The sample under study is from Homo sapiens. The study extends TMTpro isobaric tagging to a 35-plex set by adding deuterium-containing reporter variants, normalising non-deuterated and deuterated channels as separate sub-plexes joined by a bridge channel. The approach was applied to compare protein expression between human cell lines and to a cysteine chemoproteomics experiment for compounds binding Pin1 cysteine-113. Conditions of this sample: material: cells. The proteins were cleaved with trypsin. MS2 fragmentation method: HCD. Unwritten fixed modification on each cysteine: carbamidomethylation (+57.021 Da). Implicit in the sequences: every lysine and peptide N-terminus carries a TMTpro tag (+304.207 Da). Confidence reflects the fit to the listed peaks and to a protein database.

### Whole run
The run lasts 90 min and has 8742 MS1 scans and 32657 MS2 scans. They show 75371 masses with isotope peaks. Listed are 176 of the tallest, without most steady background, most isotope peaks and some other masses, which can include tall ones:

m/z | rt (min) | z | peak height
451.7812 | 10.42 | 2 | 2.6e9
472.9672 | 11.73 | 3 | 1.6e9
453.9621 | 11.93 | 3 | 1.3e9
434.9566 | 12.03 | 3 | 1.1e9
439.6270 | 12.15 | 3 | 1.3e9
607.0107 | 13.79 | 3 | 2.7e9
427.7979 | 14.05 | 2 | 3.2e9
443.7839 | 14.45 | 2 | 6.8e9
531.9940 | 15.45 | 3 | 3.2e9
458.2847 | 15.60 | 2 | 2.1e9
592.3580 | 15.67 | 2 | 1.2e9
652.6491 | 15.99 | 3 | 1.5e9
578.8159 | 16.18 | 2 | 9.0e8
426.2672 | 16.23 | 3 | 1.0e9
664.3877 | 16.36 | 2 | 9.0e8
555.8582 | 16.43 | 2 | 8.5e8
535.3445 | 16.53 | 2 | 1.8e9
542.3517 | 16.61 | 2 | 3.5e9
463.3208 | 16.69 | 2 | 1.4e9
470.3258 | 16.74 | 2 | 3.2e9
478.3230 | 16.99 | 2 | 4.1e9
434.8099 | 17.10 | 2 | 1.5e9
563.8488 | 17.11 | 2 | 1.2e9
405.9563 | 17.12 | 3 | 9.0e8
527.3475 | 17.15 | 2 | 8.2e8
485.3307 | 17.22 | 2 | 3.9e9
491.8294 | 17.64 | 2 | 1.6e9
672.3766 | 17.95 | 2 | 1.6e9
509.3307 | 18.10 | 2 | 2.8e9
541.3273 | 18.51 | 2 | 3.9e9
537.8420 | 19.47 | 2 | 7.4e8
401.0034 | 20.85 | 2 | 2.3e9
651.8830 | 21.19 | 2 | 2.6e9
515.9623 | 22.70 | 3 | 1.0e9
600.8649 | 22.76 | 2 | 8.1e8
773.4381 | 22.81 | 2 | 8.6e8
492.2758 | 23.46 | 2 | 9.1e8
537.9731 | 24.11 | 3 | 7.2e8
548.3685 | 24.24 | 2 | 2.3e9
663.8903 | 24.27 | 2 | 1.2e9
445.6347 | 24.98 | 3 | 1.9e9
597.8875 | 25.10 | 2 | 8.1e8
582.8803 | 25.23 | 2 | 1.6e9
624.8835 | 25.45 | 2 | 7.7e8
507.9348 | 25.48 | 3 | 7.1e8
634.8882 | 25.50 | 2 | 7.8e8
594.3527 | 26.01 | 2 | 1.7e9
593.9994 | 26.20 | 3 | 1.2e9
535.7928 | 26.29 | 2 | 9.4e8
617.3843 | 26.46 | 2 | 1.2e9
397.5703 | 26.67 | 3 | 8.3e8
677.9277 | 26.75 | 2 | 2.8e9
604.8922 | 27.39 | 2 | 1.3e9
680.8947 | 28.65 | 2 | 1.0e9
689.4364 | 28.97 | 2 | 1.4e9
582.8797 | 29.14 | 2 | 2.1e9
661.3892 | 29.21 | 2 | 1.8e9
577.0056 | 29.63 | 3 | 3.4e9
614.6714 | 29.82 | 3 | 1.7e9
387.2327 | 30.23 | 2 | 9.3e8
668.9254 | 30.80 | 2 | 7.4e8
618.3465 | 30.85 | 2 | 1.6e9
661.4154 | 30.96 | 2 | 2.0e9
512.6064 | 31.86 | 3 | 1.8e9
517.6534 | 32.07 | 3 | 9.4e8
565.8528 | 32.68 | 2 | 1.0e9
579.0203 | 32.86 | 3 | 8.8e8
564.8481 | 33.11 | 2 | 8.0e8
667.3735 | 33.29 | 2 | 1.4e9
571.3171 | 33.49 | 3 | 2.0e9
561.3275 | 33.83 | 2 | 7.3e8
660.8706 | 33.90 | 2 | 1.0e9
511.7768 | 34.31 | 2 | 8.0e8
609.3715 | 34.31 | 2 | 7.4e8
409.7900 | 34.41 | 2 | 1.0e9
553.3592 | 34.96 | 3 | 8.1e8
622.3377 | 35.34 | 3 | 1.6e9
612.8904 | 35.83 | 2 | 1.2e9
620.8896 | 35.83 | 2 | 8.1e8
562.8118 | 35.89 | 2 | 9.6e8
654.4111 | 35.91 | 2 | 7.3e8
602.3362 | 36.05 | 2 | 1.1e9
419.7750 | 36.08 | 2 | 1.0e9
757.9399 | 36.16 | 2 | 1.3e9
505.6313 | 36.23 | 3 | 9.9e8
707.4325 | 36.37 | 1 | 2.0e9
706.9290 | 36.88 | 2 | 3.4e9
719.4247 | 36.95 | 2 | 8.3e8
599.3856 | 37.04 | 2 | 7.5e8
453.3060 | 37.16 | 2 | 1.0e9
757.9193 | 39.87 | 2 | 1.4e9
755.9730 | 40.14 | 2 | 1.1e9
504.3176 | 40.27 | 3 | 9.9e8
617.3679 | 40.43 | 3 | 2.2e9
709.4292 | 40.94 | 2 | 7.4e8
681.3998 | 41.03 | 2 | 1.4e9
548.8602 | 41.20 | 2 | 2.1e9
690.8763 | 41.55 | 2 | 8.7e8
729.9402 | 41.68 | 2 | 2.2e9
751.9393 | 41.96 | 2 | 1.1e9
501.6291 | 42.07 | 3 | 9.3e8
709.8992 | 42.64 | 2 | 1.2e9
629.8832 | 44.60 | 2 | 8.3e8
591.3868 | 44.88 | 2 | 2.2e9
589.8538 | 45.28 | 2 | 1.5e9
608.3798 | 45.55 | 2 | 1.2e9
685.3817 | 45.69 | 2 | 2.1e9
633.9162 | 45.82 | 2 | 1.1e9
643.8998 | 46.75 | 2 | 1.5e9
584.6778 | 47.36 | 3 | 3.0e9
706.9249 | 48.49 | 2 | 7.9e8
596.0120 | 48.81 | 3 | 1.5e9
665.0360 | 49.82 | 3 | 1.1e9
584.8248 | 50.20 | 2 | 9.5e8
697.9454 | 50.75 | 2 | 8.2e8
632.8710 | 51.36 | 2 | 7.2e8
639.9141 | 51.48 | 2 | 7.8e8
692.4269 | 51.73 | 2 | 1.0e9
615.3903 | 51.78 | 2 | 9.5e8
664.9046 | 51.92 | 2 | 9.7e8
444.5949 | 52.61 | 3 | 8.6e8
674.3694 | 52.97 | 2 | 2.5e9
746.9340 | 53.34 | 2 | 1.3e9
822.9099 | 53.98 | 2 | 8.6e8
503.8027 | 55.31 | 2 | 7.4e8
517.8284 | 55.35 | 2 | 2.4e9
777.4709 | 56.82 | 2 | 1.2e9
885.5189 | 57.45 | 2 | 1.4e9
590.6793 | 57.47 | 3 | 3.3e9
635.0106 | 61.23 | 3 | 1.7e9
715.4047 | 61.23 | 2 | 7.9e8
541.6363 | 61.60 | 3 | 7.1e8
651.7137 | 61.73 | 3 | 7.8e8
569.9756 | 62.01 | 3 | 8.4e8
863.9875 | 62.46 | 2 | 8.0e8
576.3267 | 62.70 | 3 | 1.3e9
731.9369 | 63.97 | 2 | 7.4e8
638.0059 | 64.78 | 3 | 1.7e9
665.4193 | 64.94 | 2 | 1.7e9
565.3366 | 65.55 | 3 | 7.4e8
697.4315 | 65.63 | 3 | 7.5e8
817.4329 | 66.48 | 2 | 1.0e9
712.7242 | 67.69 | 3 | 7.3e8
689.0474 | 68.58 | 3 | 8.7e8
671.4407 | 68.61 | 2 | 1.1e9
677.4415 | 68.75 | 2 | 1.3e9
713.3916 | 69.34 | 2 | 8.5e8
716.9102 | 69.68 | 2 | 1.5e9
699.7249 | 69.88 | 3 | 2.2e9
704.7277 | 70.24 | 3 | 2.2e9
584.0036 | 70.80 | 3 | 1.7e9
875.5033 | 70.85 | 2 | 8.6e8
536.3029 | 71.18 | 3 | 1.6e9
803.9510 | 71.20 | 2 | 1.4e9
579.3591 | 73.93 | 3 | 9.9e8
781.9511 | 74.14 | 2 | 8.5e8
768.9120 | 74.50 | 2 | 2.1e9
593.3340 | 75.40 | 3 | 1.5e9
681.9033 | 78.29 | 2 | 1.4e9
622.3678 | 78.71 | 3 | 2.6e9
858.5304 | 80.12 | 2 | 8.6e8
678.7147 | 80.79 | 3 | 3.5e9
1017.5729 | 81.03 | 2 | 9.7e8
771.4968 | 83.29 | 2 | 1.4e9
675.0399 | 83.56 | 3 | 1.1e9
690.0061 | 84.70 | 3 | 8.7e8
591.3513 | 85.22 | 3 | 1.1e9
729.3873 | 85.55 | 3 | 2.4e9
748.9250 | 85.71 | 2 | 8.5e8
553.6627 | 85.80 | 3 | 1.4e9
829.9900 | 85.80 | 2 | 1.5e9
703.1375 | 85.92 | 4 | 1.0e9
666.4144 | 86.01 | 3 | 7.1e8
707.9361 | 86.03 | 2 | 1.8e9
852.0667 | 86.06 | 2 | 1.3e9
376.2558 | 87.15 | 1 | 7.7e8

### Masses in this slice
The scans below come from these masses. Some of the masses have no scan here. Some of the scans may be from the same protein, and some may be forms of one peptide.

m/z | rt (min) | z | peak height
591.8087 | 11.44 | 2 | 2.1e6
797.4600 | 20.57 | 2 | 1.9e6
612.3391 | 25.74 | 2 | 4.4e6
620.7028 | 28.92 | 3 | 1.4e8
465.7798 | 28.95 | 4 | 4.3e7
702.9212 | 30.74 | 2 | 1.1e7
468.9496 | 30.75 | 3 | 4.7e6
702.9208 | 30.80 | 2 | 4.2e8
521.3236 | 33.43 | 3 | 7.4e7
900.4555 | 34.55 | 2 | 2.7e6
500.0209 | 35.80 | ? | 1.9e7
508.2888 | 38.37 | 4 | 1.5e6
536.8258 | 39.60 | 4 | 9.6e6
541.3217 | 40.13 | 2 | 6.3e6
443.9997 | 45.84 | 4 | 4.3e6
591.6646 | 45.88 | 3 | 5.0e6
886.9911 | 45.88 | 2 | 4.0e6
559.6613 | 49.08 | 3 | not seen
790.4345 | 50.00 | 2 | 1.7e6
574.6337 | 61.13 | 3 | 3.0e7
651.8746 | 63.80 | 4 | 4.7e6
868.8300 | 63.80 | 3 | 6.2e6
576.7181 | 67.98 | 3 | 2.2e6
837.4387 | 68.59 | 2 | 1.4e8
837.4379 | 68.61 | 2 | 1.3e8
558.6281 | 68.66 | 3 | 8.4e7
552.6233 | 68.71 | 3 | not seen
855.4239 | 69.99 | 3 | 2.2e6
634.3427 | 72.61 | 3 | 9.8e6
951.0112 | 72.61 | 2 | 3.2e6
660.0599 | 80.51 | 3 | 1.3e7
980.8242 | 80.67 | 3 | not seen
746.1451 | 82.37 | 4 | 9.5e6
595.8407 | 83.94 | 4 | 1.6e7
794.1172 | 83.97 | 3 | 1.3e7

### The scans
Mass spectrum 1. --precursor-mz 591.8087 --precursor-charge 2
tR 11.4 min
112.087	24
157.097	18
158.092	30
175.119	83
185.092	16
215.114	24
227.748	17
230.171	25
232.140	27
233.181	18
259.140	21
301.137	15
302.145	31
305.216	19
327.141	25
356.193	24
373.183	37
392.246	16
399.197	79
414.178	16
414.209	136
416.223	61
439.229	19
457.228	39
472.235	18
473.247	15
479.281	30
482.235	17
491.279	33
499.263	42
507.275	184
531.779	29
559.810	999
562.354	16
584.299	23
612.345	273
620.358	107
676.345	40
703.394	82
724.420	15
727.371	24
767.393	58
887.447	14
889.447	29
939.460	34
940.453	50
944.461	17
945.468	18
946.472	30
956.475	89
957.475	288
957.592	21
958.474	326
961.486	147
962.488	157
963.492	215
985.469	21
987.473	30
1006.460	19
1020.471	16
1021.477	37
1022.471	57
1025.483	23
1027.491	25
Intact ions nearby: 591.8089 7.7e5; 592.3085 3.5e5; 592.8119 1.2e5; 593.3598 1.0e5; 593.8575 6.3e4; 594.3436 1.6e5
Interpreted peaks: 175.12 is y1, 232.14 is y2, 416.22 is y4, 676.35 is y6, 392.25 is b1, 507.28 is b2, 620.36 is b3, 767.39 is b4, 158.09 is y1-17, 215.11 is y2-17, 302.15 is y3-17, 399.20 is y4-17, 499.26 is y5-64, 612.35 is y6-64, 727.37 is y7-64, 703.39 is b4-64, 479.28 is a2, 559.81 is parent-64(2+), 112.09 is R-17 immonium, 305.22 is whole tag
Matches: {"SDIM[+15.9949]PSGR": "99%"}
Source protein: Pumilio homolog 2 (PUM2, Q8TB72)

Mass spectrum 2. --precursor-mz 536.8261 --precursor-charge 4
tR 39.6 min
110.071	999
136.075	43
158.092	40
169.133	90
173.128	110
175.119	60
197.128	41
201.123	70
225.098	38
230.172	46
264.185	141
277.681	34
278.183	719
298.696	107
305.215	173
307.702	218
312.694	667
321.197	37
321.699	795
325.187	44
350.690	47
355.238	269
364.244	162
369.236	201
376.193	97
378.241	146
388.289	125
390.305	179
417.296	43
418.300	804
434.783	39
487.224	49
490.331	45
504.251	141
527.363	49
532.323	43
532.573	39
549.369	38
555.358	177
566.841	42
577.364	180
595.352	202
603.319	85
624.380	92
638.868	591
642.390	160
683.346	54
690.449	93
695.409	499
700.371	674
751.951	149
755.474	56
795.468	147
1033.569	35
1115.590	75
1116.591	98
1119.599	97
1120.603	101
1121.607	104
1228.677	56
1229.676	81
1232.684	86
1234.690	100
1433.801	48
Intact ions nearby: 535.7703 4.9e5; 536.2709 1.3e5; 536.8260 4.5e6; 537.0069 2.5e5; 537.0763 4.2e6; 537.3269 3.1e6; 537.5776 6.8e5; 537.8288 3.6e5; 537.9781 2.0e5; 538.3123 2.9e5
Interpreted peaks: 175.12 is y1, 376.19 is y4, 504.25 is y5, 603.32 is y6, 700.37 is y7, 350.69 is y7(2+), 566.84 is y8(2+), 595.35 is y9(2+), 638.87 is y10(2+), 695.41 is y11(2+), 751.95 is y12(2+), 795.47 is y13(2+), 418.30 is b1, 555.36 is b2, 278.18 is b2(2+), 642.39 is b3, 321.70 is b3(2+), 755.47 is b4, 378.24 is b4(2+), 434.78 is b5(2+), 158.09 is y1-17, 487.22 is y5-17, 683.35 is y7-17, 624.38 is b3-18, 312.69 is b3-18(2+), 369.24 is b4-18(2+), 390.31 is a1, 527.36 is a2, 532.32 is parent-18(4+), 532.57 is parent-17(4+), 169.13 is internal PV-28, 173.13 is internal SL-28, 197.13 is internal PV, 201.12 is internal SL, 225.10 is internal HS, 325.19 is internal PVQ, 490.33 is internal GK, 577.36 is internal SGK, 690.45 is internal LSGK, 110.07 is H immonium, 305.22 is whole tag
Matches: {"IHSLLSGKPVQSGGR": "99%"}
Source protein: mRNA export factor GLE1 (GLE1, Q53GS7)

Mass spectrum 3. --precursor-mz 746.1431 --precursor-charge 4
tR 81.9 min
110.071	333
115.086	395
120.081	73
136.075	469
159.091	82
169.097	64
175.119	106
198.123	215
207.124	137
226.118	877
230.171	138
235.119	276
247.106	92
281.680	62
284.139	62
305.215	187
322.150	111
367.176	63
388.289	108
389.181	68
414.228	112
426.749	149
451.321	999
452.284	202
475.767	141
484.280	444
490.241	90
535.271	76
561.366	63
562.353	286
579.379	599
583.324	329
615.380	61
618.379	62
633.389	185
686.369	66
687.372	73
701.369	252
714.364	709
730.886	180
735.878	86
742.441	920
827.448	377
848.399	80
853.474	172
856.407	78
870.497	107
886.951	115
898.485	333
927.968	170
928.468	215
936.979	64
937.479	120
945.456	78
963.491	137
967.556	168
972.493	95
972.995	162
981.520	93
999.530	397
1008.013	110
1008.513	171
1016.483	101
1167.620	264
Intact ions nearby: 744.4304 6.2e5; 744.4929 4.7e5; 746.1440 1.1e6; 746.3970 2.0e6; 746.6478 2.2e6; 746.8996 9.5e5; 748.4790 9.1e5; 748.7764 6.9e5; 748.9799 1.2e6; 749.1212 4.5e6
Interpreted peaks: 451.32 is y1, 579.38 is y2, 742.44 is y3, 870.50 is y4, 967.56 is y5, 484.28 is y5(2+), 452.28 is b1, 583.32 is b2, 714.36 is b3, 827.45 is b4, 898.49 is b5, 999.53 is b6, 1167.62 is b8, 701.37 is b10(2+), 936.98 is b14(2+), 972.49 is b15(2+), 1008.01 is b16(2+), 561.37 is y2-18, 562.35 is y2-17, 281.68 is y2-17(2+), 853.47 is y4-17, 475.77 is y5-17(2+), 981.52 is b6-18, 735.88 is b11-18(2+), 927.97 is b14-18(2+), 963.49 is b15-18(2+), 686.37 is a3, 169.10 is internal PA, 198.12 is internal PQ-28, 207.12 is internal PH-28, 226.12 is internal PQ, 235.12 is internal PH, 284.14 is internal PW, 322.15 is internal PHS, 389.18 is internal PQY, 490.24 is internal PAPHS, 110.07 is H immonium, 120.08 is F immonium, 136.08 is Y immonium, 159.09 is W immonium, 305.22 is whole tag, 928.47 is b14-18(2+) isotope, 937.48 is b14(2+) isotope, 973.00 is b15(2+) isotope, 1008.51 is b16(2+) isotope
Matches: {"FMMIATPAPHSPWTAAPQYQK": "90%"}
Source protein: N-acetylglucosamine-6-sulfatase (GNS, P15586)

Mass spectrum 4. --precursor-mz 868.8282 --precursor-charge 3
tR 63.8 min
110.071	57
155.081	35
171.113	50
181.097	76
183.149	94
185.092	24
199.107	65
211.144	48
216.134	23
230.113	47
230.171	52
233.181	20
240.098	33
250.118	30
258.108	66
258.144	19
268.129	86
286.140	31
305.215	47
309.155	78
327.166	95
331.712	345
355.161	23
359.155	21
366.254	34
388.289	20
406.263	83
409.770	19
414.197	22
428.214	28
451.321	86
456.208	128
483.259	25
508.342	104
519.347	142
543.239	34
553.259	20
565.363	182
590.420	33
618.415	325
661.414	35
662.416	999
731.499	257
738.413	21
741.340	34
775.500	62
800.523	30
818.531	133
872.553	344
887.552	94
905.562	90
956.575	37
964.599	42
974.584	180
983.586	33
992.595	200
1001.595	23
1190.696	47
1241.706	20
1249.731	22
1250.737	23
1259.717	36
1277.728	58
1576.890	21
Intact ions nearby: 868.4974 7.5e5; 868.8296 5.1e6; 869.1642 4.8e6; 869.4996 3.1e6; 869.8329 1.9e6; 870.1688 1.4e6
Interpreted peaks: 451.32 is y1, 508.34 is y2, 565.36 is y3, 662.42 is y4, 331.71 is y4(2+), 775.50 is y5, 872.55 is y6, 1001.60 is y7, 406.26 is b1, 519.35 is b2, 618.42 is b3, 731.50 is b4, 818.53 is b5, 905.56 is b6, 992.60 is b7, 1190.70 is b9, 1277.73 is b10, 983.59 is y7-18, 800.52 is b5-18, 887.55 is b6-18, 974.58 is b7-18, 1259.72 is b10-18, 590.42 is a3, 964.60 is a7, 1249.73 is a10, 155.08 is internal PG, 171.11 is internal PT-28, 181.10 is internal PT-18, 183.15 is internal PL-28, 185.09 is internal SP, 199.11 is internal PT, 211.14 is internal PL, 230.11 is internal TQ, 240.10 is internal QE-18, 258.11 is internal QE, 268.13 is internal SPT-18, 286.14 is internal SPT, 309.16 is internal PTQ-18, 327.17 is internal PTQ, 355.16 is internal QEP, 359.16 is internal TQE, 414.20 is internal SPTQ, 456.21 is internal PTQE, 553.26 is internal PTQEP, 305.22 is whole tag, 1250.74 is a10 isotope
Matches: {"TLVLSSSPTSPTQEPLPGGK": "99%"}
Source protein: Rab-3A-interacting protein (RAB3IP, Q96QF0)

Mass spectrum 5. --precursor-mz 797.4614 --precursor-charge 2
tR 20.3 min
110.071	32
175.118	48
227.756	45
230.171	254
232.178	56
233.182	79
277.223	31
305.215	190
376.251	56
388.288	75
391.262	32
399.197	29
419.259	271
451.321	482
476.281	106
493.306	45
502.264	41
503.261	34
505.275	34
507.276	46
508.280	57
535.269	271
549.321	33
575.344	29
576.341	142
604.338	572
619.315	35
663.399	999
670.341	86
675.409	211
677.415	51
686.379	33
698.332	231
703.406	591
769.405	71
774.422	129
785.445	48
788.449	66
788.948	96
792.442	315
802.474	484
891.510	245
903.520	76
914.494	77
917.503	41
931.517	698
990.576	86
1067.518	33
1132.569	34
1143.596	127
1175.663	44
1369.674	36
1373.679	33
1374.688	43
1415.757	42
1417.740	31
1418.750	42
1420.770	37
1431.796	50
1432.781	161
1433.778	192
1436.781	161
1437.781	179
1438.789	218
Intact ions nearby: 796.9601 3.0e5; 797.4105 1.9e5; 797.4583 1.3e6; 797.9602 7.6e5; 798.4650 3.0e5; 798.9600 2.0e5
Interpreted peaks: 451.32 is y1, 663.40 is y3, 792.44 is y4, 891.51 is y5, 990.58 is y6, 1175.66 is y8, 419.26 is b1, 476.28 is b2, 604.34 is b3, 703.41 is b4, 802.47 is b5, 931.52 is b6, 1143.60 is b8, 549.32 is y2-17, 686.38 is b4-17, 785.45 is b5-17, 914.49 is b6-17, 391.26 is a1, 576.34 is a3, 675.41 is a4, 903.52 is a6, 788.45 is parent-18(2+), 788.95 is parent-17(2+), 305.22 is whole tag
Matches: {"NGQVVEPDK": "99%"}
Source protein: Zinc finger CCCH domain-containing protein 7B (ZC3H7B, Q9UGR2)

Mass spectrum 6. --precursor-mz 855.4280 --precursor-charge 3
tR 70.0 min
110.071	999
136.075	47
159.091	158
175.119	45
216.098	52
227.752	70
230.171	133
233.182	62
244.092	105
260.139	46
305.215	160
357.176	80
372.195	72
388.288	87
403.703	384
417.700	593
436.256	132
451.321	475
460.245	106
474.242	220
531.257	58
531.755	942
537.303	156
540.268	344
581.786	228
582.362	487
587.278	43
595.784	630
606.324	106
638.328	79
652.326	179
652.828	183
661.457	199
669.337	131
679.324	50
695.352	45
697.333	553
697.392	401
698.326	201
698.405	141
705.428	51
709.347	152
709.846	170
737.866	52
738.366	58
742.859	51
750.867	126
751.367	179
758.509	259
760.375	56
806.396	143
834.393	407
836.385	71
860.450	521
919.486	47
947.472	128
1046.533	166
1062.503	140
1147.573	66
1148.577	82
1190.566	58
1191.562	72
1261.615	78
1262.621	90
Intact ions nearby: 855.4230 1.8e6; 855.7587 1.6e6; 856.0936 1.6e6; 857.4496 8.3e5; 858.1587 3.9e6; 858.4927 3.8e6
Interpreted peaks: 451.32 is y1, 582.36 is y2, 697.39 is y3, 860.45 is y4, 1046.53 is y5, 1147.57 is y6, 1261.62 is y7, 436.26 is b1, 537.30 is b2, 697.33 is b3, 834.39 is b4, 417.70 is b4(2+), 947.47 is b5, 474.24 is b5(2+), 1062.50 is b6, 531.76 is b6(2+), 1190.57 is b7, 595.78 is b7(2+), 652.33 is b8(2+), 709.35 is b9(2+), 679.32 is b3-18, 750.87 is b10-18(2+), 669.34 is a3, 806.40 is a4, 919.49 is a5, 216.10 is internal NT, 244.09 is internal DQ, 357.18 is internal IDQ, 110.07 is H immonium, 136.08 is Y immonium, 159.09 is W immonium, 305.22 is whole tag, 652.83 is b8(2+) isotope, 709.85 is b9(2+) isotope, 751.37 is b10-18(2+) isotope, 1148.58 is y6 isotope, 1191.56 is b7 isotope, 1262.62 is y7 isotope
Matches: {"MTCHIDQLNTWYDMK": "99%"}
Source protein: WASH complex subunit 5 (WASHC5, Q12768)

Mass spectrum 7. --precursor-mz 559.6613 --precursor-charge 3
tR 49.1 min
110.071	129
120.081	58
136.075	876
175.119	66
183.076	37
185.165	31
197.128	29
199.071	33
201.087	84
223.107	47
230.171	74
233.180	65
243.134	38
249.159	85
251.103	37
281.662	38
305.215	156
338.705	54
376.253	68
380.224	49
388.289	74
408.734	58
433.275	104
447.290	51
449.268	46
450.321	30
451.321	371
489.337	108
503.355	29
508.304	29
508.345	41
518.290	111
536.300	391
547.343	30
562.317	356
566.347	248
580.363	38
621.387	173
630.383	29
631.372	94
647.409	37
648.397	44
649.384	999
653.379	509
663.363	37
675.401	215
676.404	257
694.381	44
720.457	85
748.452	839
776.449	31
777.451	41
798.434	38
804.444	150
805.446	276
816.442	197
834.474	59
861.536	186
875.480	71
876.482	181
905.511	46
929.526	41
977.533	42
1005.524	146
Interpreted peaks: 451.32 is y1, 566.35 is y2, 653.38 is y3, 816.44 is y4, 929.53 is y5, 449.27 is b2, 536.30 is b3, 649.38 is b4, 748.45 is b5, 861.54 is b6, 798.43 is y4-18, 518.29 is b3-18, 631.37 is b4-18, 508.30 is a3, 621.39 is a4, 720.46 is a5, 223.11 is internal YS-28, 251.10 is internal YS, 136.08 is Y immonium, 305.22 is whole tag
Matches: {"GSSLVLYSDK": "99%"}
Source protein: Sphingosine-1-phosphate lyase 1 (SGPL1, O95470)

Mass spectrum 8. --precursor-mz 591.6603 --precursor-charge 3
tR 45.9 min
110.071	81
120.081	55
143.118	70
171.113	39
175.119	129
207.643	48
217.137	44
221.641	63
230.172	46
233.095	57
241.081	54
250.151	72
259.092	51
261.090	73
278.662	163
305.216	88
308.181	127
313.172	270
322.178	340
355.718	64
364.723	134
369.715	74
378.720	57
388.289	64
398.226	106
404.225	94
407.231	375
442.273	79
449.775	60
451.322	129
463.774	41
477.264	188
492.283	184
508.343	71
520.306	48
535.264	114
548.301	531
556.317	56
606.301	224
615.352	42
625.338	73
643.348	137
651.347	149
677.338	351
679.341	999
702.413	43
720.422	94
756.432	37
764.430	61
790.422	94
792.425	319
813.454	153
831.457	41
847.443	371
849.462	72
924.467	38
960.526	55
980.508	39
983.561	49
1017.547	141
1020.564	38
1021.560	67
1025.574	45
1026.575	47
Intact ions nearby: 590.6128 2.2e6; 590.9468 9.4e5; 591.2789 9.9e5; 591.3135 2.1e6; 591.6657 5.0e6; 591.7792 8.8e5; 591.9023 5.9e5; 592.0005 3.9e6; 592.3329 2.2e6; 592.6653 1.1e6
Interpreted peaks: 175.12 is y1, 404.23 is y4, 535.26 is y5, 606.30 is y6, 677.34 is y7, 790.42 is y8, 847.44 is y9, 960.53 is y10, 1017.55 is y11, 442.27 is b1, 221.64 is b1(2+), 250.15 is b2(2+), 556.32 is b3, 278.66 is b3(2+), 643.35 is b4, 322.18 is b4(2+), 756.43 is b5, 378.72 is b5(2+), 813.45 is b6, 407.23 is b6(2+), 463.77 is b7(2+), 983.56 is b8, 492.28 is b8(2+), 625.34 is b4-18, 313.17 is b4-18(2+), 369.72 is b5-18(2+), 398.23 is b6-18(2+), 615.35 is a4, 143.12 is internal LG-28, 171.11 is internal LG, 110.07 is H immonium, 305.22 is whole tag
Matches: {"HGGSLGLGLAAMGTAR": "90%"}
Source protein: 26S proteasome non-ATPase regulatory subunit 1 (PSMD1, Q99460)

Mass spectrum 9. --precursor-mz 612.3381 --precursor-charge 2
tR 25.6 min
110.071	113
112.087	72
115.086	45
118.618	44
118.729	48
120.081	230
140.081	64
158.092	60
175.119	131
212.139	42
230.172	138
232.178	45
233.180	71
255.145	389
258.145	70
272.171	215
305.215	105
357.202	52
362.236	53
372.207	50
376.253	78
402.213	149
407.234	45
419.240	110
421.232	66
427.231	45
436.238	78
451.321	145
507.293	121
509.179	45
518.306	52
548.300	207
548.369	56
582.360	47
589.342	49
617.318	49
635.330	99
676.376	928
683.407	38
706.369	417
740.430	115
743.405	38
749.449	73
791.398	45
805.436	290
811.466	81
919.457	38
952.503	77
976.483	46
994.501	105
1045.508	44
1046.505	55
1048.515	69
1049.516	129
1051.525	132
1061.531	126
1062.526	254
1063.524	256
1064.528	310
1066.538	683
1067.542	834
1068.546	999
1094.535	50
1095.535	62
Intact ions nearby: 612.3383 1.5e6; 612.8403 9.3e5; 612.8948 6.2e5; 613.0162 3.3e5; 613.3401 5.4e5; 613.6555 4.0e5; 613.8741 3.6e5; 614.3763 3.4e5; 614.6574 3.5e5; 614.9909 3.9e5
Interpreted peaks: 175.12 is y1, 272.17 is y2, 419.24 is y3, 518.31 is y4, 589.34 is y5, 676.38 is y6, 791.40 is y7, 362.24 is b1, 548.30 is b3, 635.33 is b4, 706.37 is b5, 805.44 is b6, 952.50 is b7, 158.09 is y1-17, 255.15 is y2-17, 402.21 is y3-17, 617.32 is b4-18, 258.15 is internal SAV, 112.09 is R-17 immonium, 120.08 is F immonium, 305.22 is whole tag
Matches: {"GADSAVFPR": "99%"}
Source protein: Phospholipid-transporting ATPase IG (ATP11C, Q8NB49)

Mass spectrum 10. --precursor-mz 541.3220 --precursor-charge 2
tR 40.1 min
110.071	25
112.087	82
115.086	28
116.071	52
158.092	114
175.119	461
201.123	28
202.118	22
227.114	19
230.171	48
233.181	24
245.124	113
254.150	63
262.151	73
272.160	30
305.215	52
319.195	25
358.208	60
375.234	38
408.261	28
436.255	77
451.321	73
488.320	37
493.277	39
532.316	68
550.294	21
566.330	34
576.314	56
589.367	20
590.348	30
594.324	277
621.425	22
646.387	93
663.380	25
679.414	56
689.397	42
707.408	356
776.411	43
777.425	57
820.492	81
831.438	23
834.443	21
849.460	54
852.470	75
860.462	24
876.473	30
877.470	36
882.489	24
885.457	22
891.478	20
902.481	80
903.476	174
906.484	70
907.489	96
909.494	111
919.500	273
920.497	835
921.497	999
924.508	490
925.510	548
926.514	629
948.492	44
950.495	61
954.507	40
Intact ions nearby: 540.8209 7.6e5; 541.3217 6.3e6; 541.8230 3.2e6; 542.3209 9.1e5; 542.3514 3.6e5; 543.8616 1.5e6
Interpreted peaks: 175.12 is y1, 262.15 is y2, 375.23 is y3, 488.32 is y4, 589.37 is y5, 646.39 is y6, 436.26 is b1, 493.28 is b2, 594.32 is b3, 707.41 is b4, 820.49 is b5, 158.09 is y1-17, 245.12 is y2-17, 358.21 is y3-17, 576.31 is b3-18, 689.40 is b4-18, 408.26 is a1, 566.33 is a3, 679.41 is a4, 532.32 is parent-18(2+), 254.15 is internal GTL-18, 272.16 is internal GTL, 112.09 is R-17 immonium, 305.22 is whole tag
Matches: {"MGTLLSR": "99%"}
Source protein: Tyrosine--tRNA ligase, mitochondrial (YARS2, Q9Y2Z4)

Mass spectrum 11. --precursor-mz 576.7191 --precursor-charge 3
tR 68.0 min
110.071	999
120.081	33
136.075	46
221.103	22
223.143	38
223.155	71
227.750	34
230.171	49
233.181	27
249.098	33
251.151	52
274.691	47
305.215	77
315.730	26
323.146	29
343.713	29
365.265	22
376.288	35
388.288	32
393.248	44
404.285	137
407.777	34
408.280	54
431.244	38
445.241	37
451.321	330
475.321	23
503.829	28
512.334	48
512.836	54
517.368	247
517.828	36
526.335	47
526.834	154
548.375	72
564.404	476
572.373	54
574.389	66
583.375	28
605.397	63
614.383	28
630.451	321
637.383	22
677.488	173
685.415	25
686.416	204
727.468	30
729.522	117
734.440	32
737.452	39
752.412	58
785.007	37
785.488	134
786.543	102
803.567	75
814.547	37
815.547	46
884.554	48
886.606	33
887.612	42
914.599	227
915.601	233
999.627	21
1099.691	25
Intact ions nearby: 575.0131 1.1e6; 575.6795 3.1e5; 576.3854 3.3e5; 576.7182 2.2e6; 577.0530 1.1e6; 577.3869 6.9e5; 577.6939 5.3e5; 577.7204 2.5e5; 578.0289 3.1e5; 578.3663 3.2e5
Interpreted peaks: 451.32 is y1, 564.40 is y2, 677.49 is y3, 814.55 is y4, 407.78 is y4(2+), 999.63 is y6, 404.29 is b1, 517.37 is b2, 630.45 is b3, 729.52 is b4, 786.54 is b5, 914.60 is b6, 526.34 is b7(2+), 376.29 is a1, 886.61 is a6, 223.16 is internal HI-28, 251.15 is internal HI, 323.15 is internal GQH, 110.07 is H immonium, 305.22 is whole tag, 915.60 is b6 isotope
Matches: {"VLIVGQHILK": "99%"}
Source protein: Tyrosine--tRNA ligase, mitochondrial (YARS2, Q9Y2Z4)

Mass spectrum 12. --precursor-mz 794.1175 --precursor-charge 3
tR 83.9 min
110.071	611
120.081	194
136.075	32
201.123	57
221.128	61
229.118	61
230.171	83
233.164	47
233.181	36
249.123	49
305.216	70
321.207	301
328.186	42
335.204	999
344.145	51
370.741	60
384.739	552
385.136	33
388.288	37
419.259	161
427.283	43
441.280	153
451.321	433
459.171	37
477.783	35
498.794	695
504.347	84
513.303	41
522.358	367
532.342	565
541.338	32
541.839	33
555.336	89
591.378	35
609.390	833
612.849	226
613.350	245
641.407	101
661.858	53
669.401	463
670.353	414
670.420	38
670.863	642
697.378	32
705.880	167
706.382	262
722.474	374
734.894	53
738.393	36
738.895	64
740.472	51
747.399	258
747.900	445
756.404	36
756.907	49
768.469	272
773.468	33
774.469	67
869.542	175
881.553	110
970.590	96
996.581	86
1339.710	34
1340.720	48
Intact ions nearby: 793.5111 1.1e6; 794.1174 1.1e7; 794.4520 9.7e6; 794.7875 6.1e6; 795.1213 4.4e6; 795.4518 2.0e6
Interpreted peaks: 451.32 is y1, 522.36 is y2, 609.39 is y3, 722.47 is y4, 869.54 is y5, 970.59 is y6, 419.26 is b1, 532.34 is b2, 669.40 is b3, 335.20 is b3(2+), 768.47 is b4, 384.74 is b4(2+), 881.55 is b5, 441.28 is b5(2+), 996.58 is b6, 498.79 is b6(2+), 555.34 is b7(2+), 612.85 is b8(2+), 1339.71 is b9, 705.88 is b10(2+), 756.40 is b11(2+), 591.38 is y3-18, 747.40 is b11-18(2+), 504.35 is a2, 641.41 is a3, 740.47 is a4, 201.12 is internal LS, 221.13 is internal TF-28, 229.12 is internal ID, 249.12 is internal TF, 328.19 is internal VID, 344.15 is internal DLD, 459.17 is internal DLDD, 110.07 is H immonium, 120.08 is F immonium, 305.22 is whole tag, 613.35 is b8(2+) isotope, 706.38 is b10(2+) isotope, 747.90 is b11-18(2+) isotope, 756.91 is b11(2+) isotope, 1340.72 is b9 isotope
Matches: {"NLHVIDLDDATFLSAK": "99%"}
Source protein: ARL14 effector protein (ARL14EP, Q8N8R7)

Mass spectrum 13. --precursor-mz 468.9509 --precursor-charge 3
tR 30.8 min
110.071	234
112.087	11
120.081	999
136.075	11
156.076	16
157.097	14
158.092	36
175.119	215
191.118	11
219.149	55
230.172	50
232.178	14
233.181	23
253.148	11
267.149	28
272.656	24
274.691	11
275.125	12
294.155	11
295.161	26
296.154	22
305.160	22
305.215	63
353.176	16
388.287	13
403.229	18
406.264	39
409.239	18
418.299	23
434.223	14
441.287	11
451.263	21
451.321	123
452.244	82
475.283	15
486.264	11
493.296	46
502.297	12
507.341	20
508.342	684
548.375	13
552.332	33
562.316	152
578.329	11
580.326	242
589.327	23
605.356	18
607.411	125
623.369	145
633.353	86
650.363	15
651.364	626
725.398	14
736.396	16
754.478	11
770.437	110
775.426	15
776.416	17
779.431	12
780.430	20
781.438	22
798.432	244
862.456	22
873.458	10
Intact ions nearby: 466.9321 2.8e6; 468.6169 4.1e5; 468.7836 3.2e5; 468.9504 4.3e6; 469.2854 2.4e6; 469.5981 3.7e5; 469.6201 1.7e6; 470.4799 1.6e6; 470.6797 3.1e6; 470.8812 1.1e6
Interpreted peaks: 451.32 is y1, 508.34 is y2, 607.41 is y3, 754.48 is y4, 406.26 is b1, 493.30 is b2, 580.33 is b3, 651.36 is b4, 798.43 is b5, 475.28 is b2-18, 562.32 is b3-18, 633.35 is b4-18, 780.43 is b5-18, 552.33 is a3, 623.37 is a4, 770.44 is a5, 157.10 is internal VG, 120.08 is F immonium, 305.22 is whole tag
Matches: {"TSSAFVGK": "99%"}
Source protein: 26S proteasome non-ATPase regulatory subunit 1 (PSMD1, Q99460)

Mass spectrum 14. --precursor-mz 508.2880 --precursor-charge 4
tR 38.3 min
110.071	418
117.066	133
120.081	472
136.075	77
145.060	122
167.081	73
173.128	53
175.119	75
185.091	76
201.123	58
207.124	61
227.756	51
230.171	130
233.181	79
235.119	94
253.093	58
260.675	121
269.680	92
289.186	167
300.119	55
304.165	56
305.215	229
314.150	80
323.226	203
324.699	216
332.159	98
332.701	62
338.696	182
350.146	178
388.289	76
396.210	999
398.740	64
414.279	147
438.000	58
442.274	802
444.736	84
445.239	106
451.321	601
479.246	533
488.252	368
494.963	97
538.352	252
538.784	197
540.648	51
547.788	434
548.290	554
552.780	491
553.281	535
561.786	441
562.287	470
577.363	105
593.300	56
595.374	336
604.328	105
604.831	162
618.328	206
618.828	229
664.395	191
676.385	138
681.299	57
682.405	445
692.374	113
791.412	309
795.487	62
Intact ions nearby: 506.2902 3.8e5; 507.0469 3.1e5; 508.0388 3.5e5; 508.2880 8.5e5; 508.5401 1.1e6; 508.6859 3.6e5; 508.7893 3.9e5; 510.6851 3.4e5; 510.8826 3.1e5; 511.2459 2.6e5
Interpreted peaks: 451.32 is y1, 538.35 is y2, 269.68 is y2(2+), 595.37 is y3, 682.41 is y4, 795.49 is y5, 442.27 is b1, 676.39 is b3, 338.70 is b3(2+), 791.41 is b4, 396.21 is b4(2+), 444.74 is b5(2+), 488.25 is b6(2+), 561.79 is b7(2+), 618.33 is b8(2+), 260.68 is y2-18(2+), 577.36 is y3-18, 289.19 is y3-18(2+), 664.40 is y4-18, 332.70 is y4-18(2+), 479.25 is b6-18(2+), 552.78 is b7-18(2+), 414.28 is a1, 117.07 is internal SG-28, 145.06 is internal SG, 167.08 is internal PS-18, 173.13 is internal LS-28, 185.09 is internal PS, 201.12 is internal LS, 207.12 is internal PH-28, 235.12 is internal PH, 253.09 is internal HD, 300.12 is internal DPS, 314.15 is internal PSF-18, 332.16 is internal PSF, 350.15 is internal PHD, 681.30 is internal PHDPSF, 110.07 is H immonium, 120.08 is F immonium, 305.22 is whole tag, 553.28 is b7-18(2+) isotope, 562.29 is b7(2+) isotope, 618.83 is b8(2+) isotope
Matches: {"HPHDPSFLLSGSK": "99%"}
Source protein: GATOR2 complex protein WDR24 (WDR24, Q96S15)

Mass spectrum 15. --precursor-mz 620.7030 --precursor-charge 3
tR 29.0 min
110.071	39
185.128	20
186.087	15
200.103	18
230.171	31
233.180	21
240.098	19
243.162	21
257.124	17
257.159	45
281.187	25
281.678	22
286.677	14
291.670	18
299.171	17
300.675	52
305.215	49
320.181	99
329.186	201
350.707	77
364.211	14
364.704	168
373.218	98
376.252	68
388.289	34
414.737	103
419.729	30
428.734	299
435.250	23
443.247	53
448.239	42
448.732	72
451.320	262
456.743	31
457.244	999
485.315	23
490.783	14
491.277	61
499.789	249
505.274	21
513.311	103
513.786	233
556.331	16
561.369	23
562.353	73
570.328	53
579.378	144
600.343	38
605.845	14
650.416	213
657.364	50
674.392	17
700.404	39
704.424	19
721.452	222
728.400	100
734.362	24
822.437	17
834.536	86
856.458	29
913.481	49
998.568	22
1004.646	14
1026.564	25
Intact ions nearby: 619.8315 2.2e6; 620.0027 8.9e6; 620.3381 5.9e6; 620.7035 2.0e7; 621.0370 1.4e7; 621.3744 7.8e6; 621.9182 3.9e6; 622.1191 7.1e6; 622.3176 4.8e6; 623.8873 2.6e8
Interpreted peaks: 451.32 is y1, 579.38 is y2, 650.42 is y3, 721.45 is y4, 834.54 is y5, 1004.65 is y7, 376.25 is b1, 513.31 is b2, 257.16 is b2(2+), 600.34 is b3, 300.68 is b3(2+), 657.36 is b4, 329.19 is b4(2+), 728.40 is b5, 364.70 is b5(2+), 856.46 is b6, 428.73 is b6(2+), 913.48 is b7, 457.24 is b7(2+), 1026.56 is b8, 513.79 is b8(2+), 570.33 is b9(2+), 605.85 is b10(2+), 561.37 is y2-18, 562.35 is y2-17, 281.68 is y2-17(2+), 704.42 is y4-17, 291.67 is b3-18(2+), 320.18 is b4-18(2+), 419.73 is b6-18(2+), 448.24 is b7-18(2+), 448.73 is b7-17(2+), 505.27 is b8-17(2+), 485.32 is a2, 700.40 is a5, 998.57 is a8, 185.13 is internal LA, 186.09 is internal QG, 200.10 is internal AQ, 257.12 is internal GAQ, 299.17 is internal QGL, 110.07 is H immonium, 305.22 is whole tag
Matches: {"AHSGAQGLLAAQK": "99%"}
Source protein: Tyrosine--tRNA ligase, mitochondrial (YARS2, Q9Y2Z4)

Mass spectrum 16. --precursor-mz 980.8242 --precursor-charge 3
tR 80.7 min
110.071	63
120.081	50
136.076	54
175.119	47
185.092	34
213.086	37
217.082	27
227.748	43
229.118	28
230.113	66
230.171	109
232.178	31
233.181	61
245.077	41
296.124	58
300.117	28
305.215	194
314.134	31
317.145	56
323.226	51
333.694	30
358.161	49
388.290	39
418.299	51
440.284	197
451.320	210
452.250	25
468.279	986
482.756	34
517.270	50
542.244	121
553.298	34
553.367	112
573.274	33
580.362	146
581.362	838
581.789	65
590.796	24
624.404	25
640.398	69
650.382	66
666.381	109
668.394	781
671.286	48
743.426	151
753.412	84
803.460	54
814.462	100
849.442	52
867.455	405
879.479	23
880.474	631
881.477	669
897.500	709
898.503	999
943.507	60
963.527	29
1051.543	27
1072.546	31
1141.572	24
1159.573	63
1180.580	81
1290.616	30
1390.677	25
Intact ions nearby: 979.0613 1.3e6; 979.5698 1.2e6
Interpreted peaks: 451.32 is y1, 580.36 is y2, 743.43 is y3, 814.46 is y4, 943.51 is y5, 1072.55 is y6, 1159.57 is y7, 1290.62 is y8, 452.25 is b1, 553.30 is b2, 666.38 is b3, 753.41 is b4, 867.46 is b5, 1051.54 is b7, 1180.58 is b8, 1141.57 is y7-18, 803.46 is b5-64, 849.44 is b5-18, 1390.68 is b10-18, 136.08 is Y immonium, 305.22 is whole tag
Matches: {"M[+15.9949]TLSNPSELDELMSEEAYEK": "90%"}
Source protein: Glycine cleavage system H protein, mitochondrial (GCSH, P23434)

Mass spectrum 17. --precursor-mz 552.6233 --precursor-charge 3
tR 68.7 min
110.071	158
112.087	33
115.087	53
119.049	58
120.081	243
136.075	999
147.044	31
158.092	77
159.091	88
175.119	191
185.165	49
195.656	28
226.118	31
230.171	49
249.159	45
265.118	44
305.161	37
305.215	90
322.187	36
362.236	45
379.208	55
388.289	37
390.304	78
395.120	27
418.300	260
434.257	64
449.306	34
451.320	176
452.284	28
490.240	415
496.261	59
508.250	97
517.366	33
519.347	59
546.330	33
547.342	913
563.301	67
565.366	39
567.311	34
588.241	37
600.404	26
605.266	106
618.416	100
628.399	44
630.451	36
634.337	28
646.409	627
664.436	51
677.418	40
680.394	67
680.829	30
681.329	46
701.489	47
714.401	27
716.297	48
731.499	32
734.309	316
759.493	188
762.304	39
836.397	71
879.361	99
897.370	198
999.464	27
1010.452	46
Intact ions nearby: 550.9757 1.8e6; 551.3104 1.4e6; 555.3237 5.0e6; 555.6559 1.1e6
Interpreted peaks: 175.12 is y1, 322.19 is y2, 379.21 is y3, 508.25 is y4, 605.27 is y5, 734.31 is y6, 897.37 is y7, 1010.45 is y8, 418.30 is b1, 547.34 is b2, 646.41 is b3, 759.49 is b4, 158.09 is y1-17, 305.16 is y2-17, 490.24 is y4-18, 588.24 is y5-17, 716.30 is y6-18, 879.36 is y7-18, 628.40 is b3-18, 390.30 is a1, 519.35 is a2, 618.42 is a3, 731.50 is a4, 112.09 is R-17 immonium, 120.08 is F immonium, 136.08 is Y immonium, 305.22 is whole tag
Matches: {"IEVLYED[-18.0106]EGFR": "45%", "IEVLYEDE[-18.0106]GFR": "40%"}
Source protein: 26S proteasome non-ATPase regulatory subunit 1 (PSMD1, Q99460)

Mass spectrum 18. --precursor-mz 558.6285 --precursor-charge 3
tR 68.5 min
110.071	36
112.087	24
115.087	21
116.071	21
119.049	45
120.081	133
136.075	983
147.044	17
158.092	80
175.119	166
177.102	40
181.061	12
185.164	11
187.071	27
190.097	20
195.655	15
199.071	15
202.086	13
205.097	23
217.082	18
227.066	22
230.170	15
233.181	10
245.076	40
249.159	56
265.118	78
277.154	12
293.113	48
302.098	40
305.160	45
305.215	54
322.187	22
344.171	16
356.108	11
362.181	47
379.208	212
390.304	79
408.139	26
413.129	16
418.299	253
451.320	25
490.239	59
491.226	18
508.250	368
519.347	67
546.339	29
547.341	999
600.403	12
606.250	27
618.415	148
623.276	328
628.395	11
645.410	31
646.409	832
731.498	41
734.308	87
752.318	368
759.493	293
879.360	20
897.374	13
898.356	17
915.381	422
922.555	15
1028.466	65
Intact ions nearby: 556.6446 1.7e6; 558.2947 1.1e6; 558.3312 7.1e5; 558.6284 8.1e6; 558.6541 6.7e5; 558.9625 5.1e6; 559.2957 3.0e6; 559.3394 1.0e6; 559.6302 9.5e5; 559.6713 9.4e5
Interpreted peaks: 175.12 is y1, 322.19 is y2, 379.21 is y3, 508.25 is y4, 623.28 is y5, 752.32 is y6, 915.38 is y7, 1028.47 is y8, 418.30 is b1, 547.34 is b2, 646.41 is b3, 759.49 is b4, 922.56 is b5, 158.09 is y1-17, 305.16 is y2-17, 362.18 is y3-17, 490.24 is y4-18, 491.23 is y4-17, 606.25 is y5-17, 734.31 is y6-18, 897.37 is y7-18, 898.36 is y7-17, 628.40 is b3-18, 390.30 is a1, 519.35 is a2, 618.42 is a3, 731.50 is a4, 177.10 is internal GF-28, 187.07 is internal EG, 205.10 is internal GF, 217.08 is internal ED-28, 227.07 is internal ED-18, 245.08 is internal ED, 249.16 is internal LY-28, 265.12 is internal YE-28, 277.15 is internal LY, 293.11 is internal YE, 302.10 is internal DEG, 408.14 is internal YED, 112.09 is R-17 immonium, 120.08 is F immonium, 136.08 is Y immonium, 305.22 is whole tag
Matches: {"IEVLYEDEGFR": "99%"}
Source protein: 26S proteasome non-ATPase regulatory subunit 1 (PSMD1, Q99460)

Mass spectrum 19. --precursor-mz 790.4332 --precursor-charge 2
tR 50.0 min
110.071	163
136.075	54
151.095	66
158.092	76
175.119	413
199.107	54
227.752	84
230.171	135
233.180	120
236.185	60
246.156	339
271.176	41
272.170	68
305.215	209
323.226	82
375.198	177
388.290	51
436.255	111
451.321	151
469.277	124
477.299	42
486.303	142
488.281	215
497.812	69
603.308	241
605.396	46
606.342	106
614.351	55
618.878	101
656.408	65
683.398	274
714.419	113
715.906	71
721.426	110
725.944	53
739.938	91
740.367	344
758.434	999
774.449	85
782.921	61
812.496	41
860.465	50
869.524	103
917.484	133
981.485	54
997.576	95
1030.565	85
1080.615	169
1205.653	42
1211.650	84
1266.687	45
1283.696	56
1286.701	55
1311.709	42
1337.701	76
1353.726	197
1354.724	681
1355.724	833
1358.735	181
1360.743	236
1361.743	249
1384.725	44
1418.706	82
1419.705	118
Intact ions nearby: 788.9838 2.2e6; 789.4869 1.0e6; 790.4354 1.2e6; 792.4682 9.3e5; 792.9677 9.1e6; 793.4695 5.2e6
Interpreted peaks: 175.12 is y1, 486.30 is y4, 656.41 is y6, 812.50 is y8, 869.52 is y9, 997.58 is y10, 436.26 is b1, 981.49 is b7, 158.09 is y1-17, 271.18 is y2-17, 469.28 is y4-17, 1080.62 is y11-64, 860.47 is b6-64, 917.48 is b7-64, 1030.57 is b8-64, 758.43 is parent-64(2+), 305.22 is whole tag
Matches: {"MM[+15.9949]QGGVGIPTIR": "85%", "M[+15.9949]MQGGVGIPTIR": "5%"}
Source protein: Casein kinase I isoform delta (CSNK1D, P48730)

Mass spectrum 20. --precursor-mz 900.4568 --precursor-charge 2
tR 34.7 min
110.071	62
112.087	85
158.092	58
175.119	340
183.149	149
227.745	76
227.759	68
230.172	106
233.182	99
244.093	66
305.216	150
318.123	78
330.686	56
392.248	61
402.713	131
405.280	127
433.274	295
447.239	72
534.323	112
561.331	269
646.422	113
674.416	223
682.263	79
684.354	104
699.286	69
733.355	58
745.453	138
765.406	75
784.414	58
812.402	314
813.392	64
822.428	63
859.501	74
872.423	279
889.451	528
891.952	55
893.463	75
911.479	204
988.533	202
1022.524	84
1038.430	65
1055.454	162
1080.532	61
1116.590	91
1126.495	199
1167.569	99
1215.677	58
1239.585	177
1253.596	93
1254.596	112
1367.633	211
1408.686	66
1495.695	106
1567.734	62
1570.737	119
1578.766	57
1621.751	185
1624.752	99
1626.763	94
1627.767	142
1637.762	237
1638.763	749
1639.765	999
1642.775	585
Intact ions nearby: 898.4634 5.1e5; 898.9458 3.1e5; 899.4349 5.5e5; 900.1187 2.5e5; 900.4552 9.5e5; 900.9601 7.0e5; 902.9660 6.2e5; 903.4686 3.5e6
Interpreted peaks: 175.12 is y1, 699.29 is y5, 1055.45 is y8, 1126.50 is y9, 1239.59 is y10, 1367.63 is y11, 433.27 is b1, 561.33 is b2, 674.42 is b3, 745.45 is b4, 859.50 is b5, 988.53 is b6, 1215.68 is b8, 158.09 is y1-17, 318.12 is y2-17, 682.26 is y5-17, 1038.43 is y8-17, 405.28 is a1, 646.42 is a3, 891.95 is parent-17(2+), 112.09 is R-17 immonium, 305.22 is whole tag
Matches: {"QQIANELNYSCR": "99%"}
Source protein: WASH complex subunit 5 (WASHC5, Q12768)

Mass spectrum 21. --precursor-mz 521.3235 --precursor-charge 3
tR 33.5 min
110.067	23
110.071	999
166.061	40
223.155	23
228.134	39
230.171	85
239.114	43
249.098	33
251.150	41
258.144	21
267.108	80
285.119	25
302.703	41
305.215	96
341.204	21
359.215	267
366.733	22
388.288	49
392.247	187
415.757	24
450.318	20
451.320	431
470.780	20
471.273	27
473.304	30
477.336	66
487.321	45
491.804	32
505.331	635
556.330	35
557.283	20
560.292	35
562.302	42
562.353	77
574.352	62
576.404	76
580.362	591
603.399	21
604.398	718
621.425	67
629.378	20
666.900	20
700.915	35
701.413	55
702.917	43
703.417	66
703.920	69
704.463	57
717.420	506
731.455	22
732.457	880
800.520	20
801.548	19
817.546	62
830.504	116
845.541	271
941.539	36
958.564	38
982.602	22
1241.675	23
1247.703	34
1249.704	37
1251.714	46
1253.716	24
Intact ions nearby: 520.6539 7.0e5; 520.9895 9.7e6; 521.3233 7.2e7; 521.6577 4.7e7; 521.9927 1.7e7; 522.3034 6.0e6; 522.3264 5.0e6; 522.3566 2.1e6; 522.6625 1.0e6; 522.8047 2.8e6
Interpreted peaks: 451.32 is y1, 580.36 is y2, 717.42 is y3, 359.22 is y3(2+), 830.50 is y4, 415.76 is y4(2+), 958.56 is y5, 392.25 is b1, 505.33 is b2, 604.40 is b3, 732.46 is b4, 845.54 is b5, 982.60 is b6, 491.80 is b6(2+), 556.33 is b7(2+), 562.35 is y2-18, 941.54 is y5-17, 470.78 is y5-18(2+), 471.27 is y5-17(2+), 487.32 is b2-18, 477.34 is a2, 576.40 is a3, 704.46 is a4, 817.55 is a5, 223.16 is internal IH-28, 228.13 is internal VQ, 239.11 is internal HE-28, 249.10 is internal HE-18, 251.15 is internal IH, 267.11 is internal HE, 110.07 is H immonium, 305.22 is whole tag
Matches: {"SLVQIHEK": "50%", "SIVQIHEK": "50%"}
Source protein: Ubiquitin-conjugating enzyme E2 Q1 (UBE2Q1, Q7Z7E8) (or a close relative)

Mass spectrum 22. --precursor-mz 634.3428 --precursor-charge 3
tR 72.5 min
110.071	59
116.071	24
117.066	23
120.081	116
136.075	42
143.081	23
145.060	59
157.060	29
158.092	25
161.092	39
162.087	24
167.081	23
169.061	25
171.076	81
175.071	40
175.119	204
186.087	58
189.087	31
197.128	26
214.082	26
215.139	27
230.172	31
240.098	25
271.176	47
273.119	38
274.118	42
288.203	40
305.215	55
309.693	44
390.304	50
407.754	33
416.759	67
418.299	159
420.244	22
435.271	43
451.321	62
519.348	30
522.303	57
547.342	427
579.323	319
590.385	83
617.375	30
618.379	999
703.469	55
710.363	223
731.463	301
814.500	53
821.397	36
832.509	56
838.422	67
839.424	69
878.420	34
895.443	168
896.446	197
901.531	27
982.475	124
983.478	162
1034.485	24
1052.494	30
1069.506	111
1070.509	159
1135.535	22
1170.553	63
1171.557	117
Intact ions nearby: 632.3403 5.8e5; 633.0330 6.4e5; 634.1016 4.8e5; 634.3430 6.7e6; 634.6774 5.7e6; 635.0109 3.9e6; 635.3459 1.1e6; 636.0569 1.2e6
Interpreted peaks: 175.12 is y1, 288.20 is y2, 435.27 is y3, 522.30 is y4, 579.32 is y5, 710.36 is y6, 838.42 is y7, 895.44 is y8, 982.48 is y9, 1069.51 is y10, 1170.55 is y11, 418.30 is b1, 547.34 is b2, 618.38 is b3, 731.46 is b4, 832.51 is b5, 158.09 is y1-17, 271.18 is y2-17, 821.40 is y7-17, 878.42 is y8-17, 814.50 is b5-18, 901.53 is b6-18, 390.30 is a1, 519.35 is a2, 590.39 is a3, 703.47 is a4, 117.07 is internal SG-28, 145.06 is internal SG, 157.06 is internal SS-18, 161.09 is internal TS-28, 171.08 is internal TS-18, 175.07 is internal SS, 186.09 is internal GQ, 189.09 is internal TS, 197.13 is internal IT-18, 215.14 is internal IT, 273.12 is internal SGQ, 120.08 is F immonium, 305.22 is whole tag, 839.42 is y7 isotope
Matches: {"IEAITSSGQMGSFIR": "99%"}
Source protein: mRNA export factor GLE1 (GLE1, Q53GS7)

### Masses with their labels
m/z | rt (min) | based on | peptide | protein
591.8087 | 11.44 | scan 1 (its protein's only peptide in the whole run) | SDIM[+15.9949]PSGR | PUM2 (rests on one peptide)
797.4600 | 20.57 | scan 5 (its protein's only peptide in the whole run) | NGQVVEPDK | ZC3H7B (rests on one peptide)
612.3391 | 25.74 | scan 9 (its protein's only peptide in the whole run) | GADSAVFPR | ATP11C (rests on one peptide)
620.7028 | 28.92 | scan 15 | AHSGAQGLLAAQK | YARS2
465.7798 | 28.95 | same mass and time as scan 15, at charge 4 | AHSGAQGLLAAQK | YARS2
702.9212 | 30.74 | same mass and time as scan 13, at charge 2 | TSSAFVGK | PSMD1
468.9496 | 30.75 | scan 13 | TSSAFVGK | PSMD1
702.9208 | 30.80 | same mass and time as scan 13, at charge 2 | TSSAFVGK | PSMD1
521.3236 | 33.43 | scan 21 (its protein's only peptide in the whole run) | SLVQIHEK (I or L uncertain) | UBE2Q1 (or a close relative) (rests on one peptide)
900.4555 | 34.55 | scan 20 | QQIANELNYSCR | WASHC5
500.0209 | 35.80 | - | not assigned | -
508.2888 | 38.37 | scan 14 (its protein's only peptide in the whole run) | HPHDPSFLLSGSK | WDR24 (rests on one peptide)
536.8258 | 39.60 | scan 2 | IHSLLSGKPVQSGGR | GLE1
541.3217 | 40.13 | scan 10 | MGTLLSR | YARS2
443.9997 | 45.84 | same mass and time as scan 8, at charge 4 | HGGSLGLGLAAMGTAR | PSMD1
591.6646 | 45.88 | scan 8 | HGGSLGLGLAAMGTAR | PSMD1
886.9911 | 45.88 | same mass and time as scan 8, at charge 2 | HGGSLGLGLAAMGTAR | PSMD1
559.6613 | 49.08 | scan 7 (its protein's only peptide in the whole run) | GSSLVLYSDK | SGPL1 (rests on one peptide)
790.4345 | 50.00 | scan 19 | MM[+15.9949]QGGVGIPTIR (site uncertain) | CSNK1D
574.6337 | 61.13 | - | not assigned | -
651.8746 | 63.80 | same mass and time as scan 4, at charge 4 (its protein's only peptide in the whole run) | TLVLSSSPTSPTQEPLPGGK | RAB3IP (rests on one peptide)
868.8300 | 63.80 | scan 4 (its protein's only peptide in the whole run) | TLVLSSSPTSPTQEPLPGGK | RAB3IP (rests on one peptide)
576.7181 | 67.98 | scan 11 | VLIVGQHILK | YARS2
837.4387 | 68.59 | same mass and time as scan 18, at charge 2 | IEVLYEDEGFR | PSMD1
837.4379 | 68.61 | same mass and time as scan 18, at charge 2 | IEVLYEDEGFR | PSMD1
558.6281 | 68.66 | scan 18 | IEVLYEDEGFR | PSMD1
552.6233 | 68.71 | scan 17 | IEVLYED[-18.0106]EGFR (site uncertain) | PSMD1
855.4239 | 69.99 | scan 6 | MTCHIDQLNTWYDMK | WASHC5
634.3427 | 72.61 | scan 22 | IEAITSSGQMGSFIR | GLE1
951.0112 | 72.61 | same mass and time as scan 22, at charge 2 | IEAITSSGQMGSFIR | GLE1
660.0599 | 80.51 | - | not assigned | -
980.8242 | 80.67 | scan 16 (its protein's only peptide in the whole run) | M[+15.9949]TLSNPSELDELMSEEAYEK | GCSH (rests on one peptide)
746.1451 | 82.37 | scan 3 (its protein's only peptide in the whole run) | FMMIATPAPHSPWTAAPQYQK | GNS (rests on one peptide)
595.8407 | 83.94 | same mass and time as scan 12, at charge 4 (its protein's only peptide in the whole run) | NLHVIDLDDATFLSAK | ARL14EP (rests on one peptide)
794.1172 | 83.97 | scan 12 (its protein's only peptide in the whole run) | NLHVIDLDDATFLSAK | ARL14EP (rests on one peptide)

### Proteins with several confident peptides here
- Scans 2 and 22: 2 peptides of mRNA export factor GLE1 (GLE1, Q53GS7). These scans cover residues 448-462 and 656-670 of its 698 residues.
- Scans 6 and 20: 2 peptides of WASH complex subunit 5 (WASHC5, Q12768). These scans cover residues 836-850 and 959-970 of its 1159 residues.
- Scans 8, 13, 17 and 18: 3 peptides of 26S proteasome non-ATPase regulatory subunit 1 (PSMD1, Q99460). These scans cover residues 45-55, 303-310 and 475-490 of its 953 residues.
- Scans 10, 11 and 15: 3 peptides of Tyrosine--tRNA ligase, mitochondrial (YARS2, Q9Y2Z4). These scans cover residues 31-43, 195-201 and 447-456 of its 477 residues.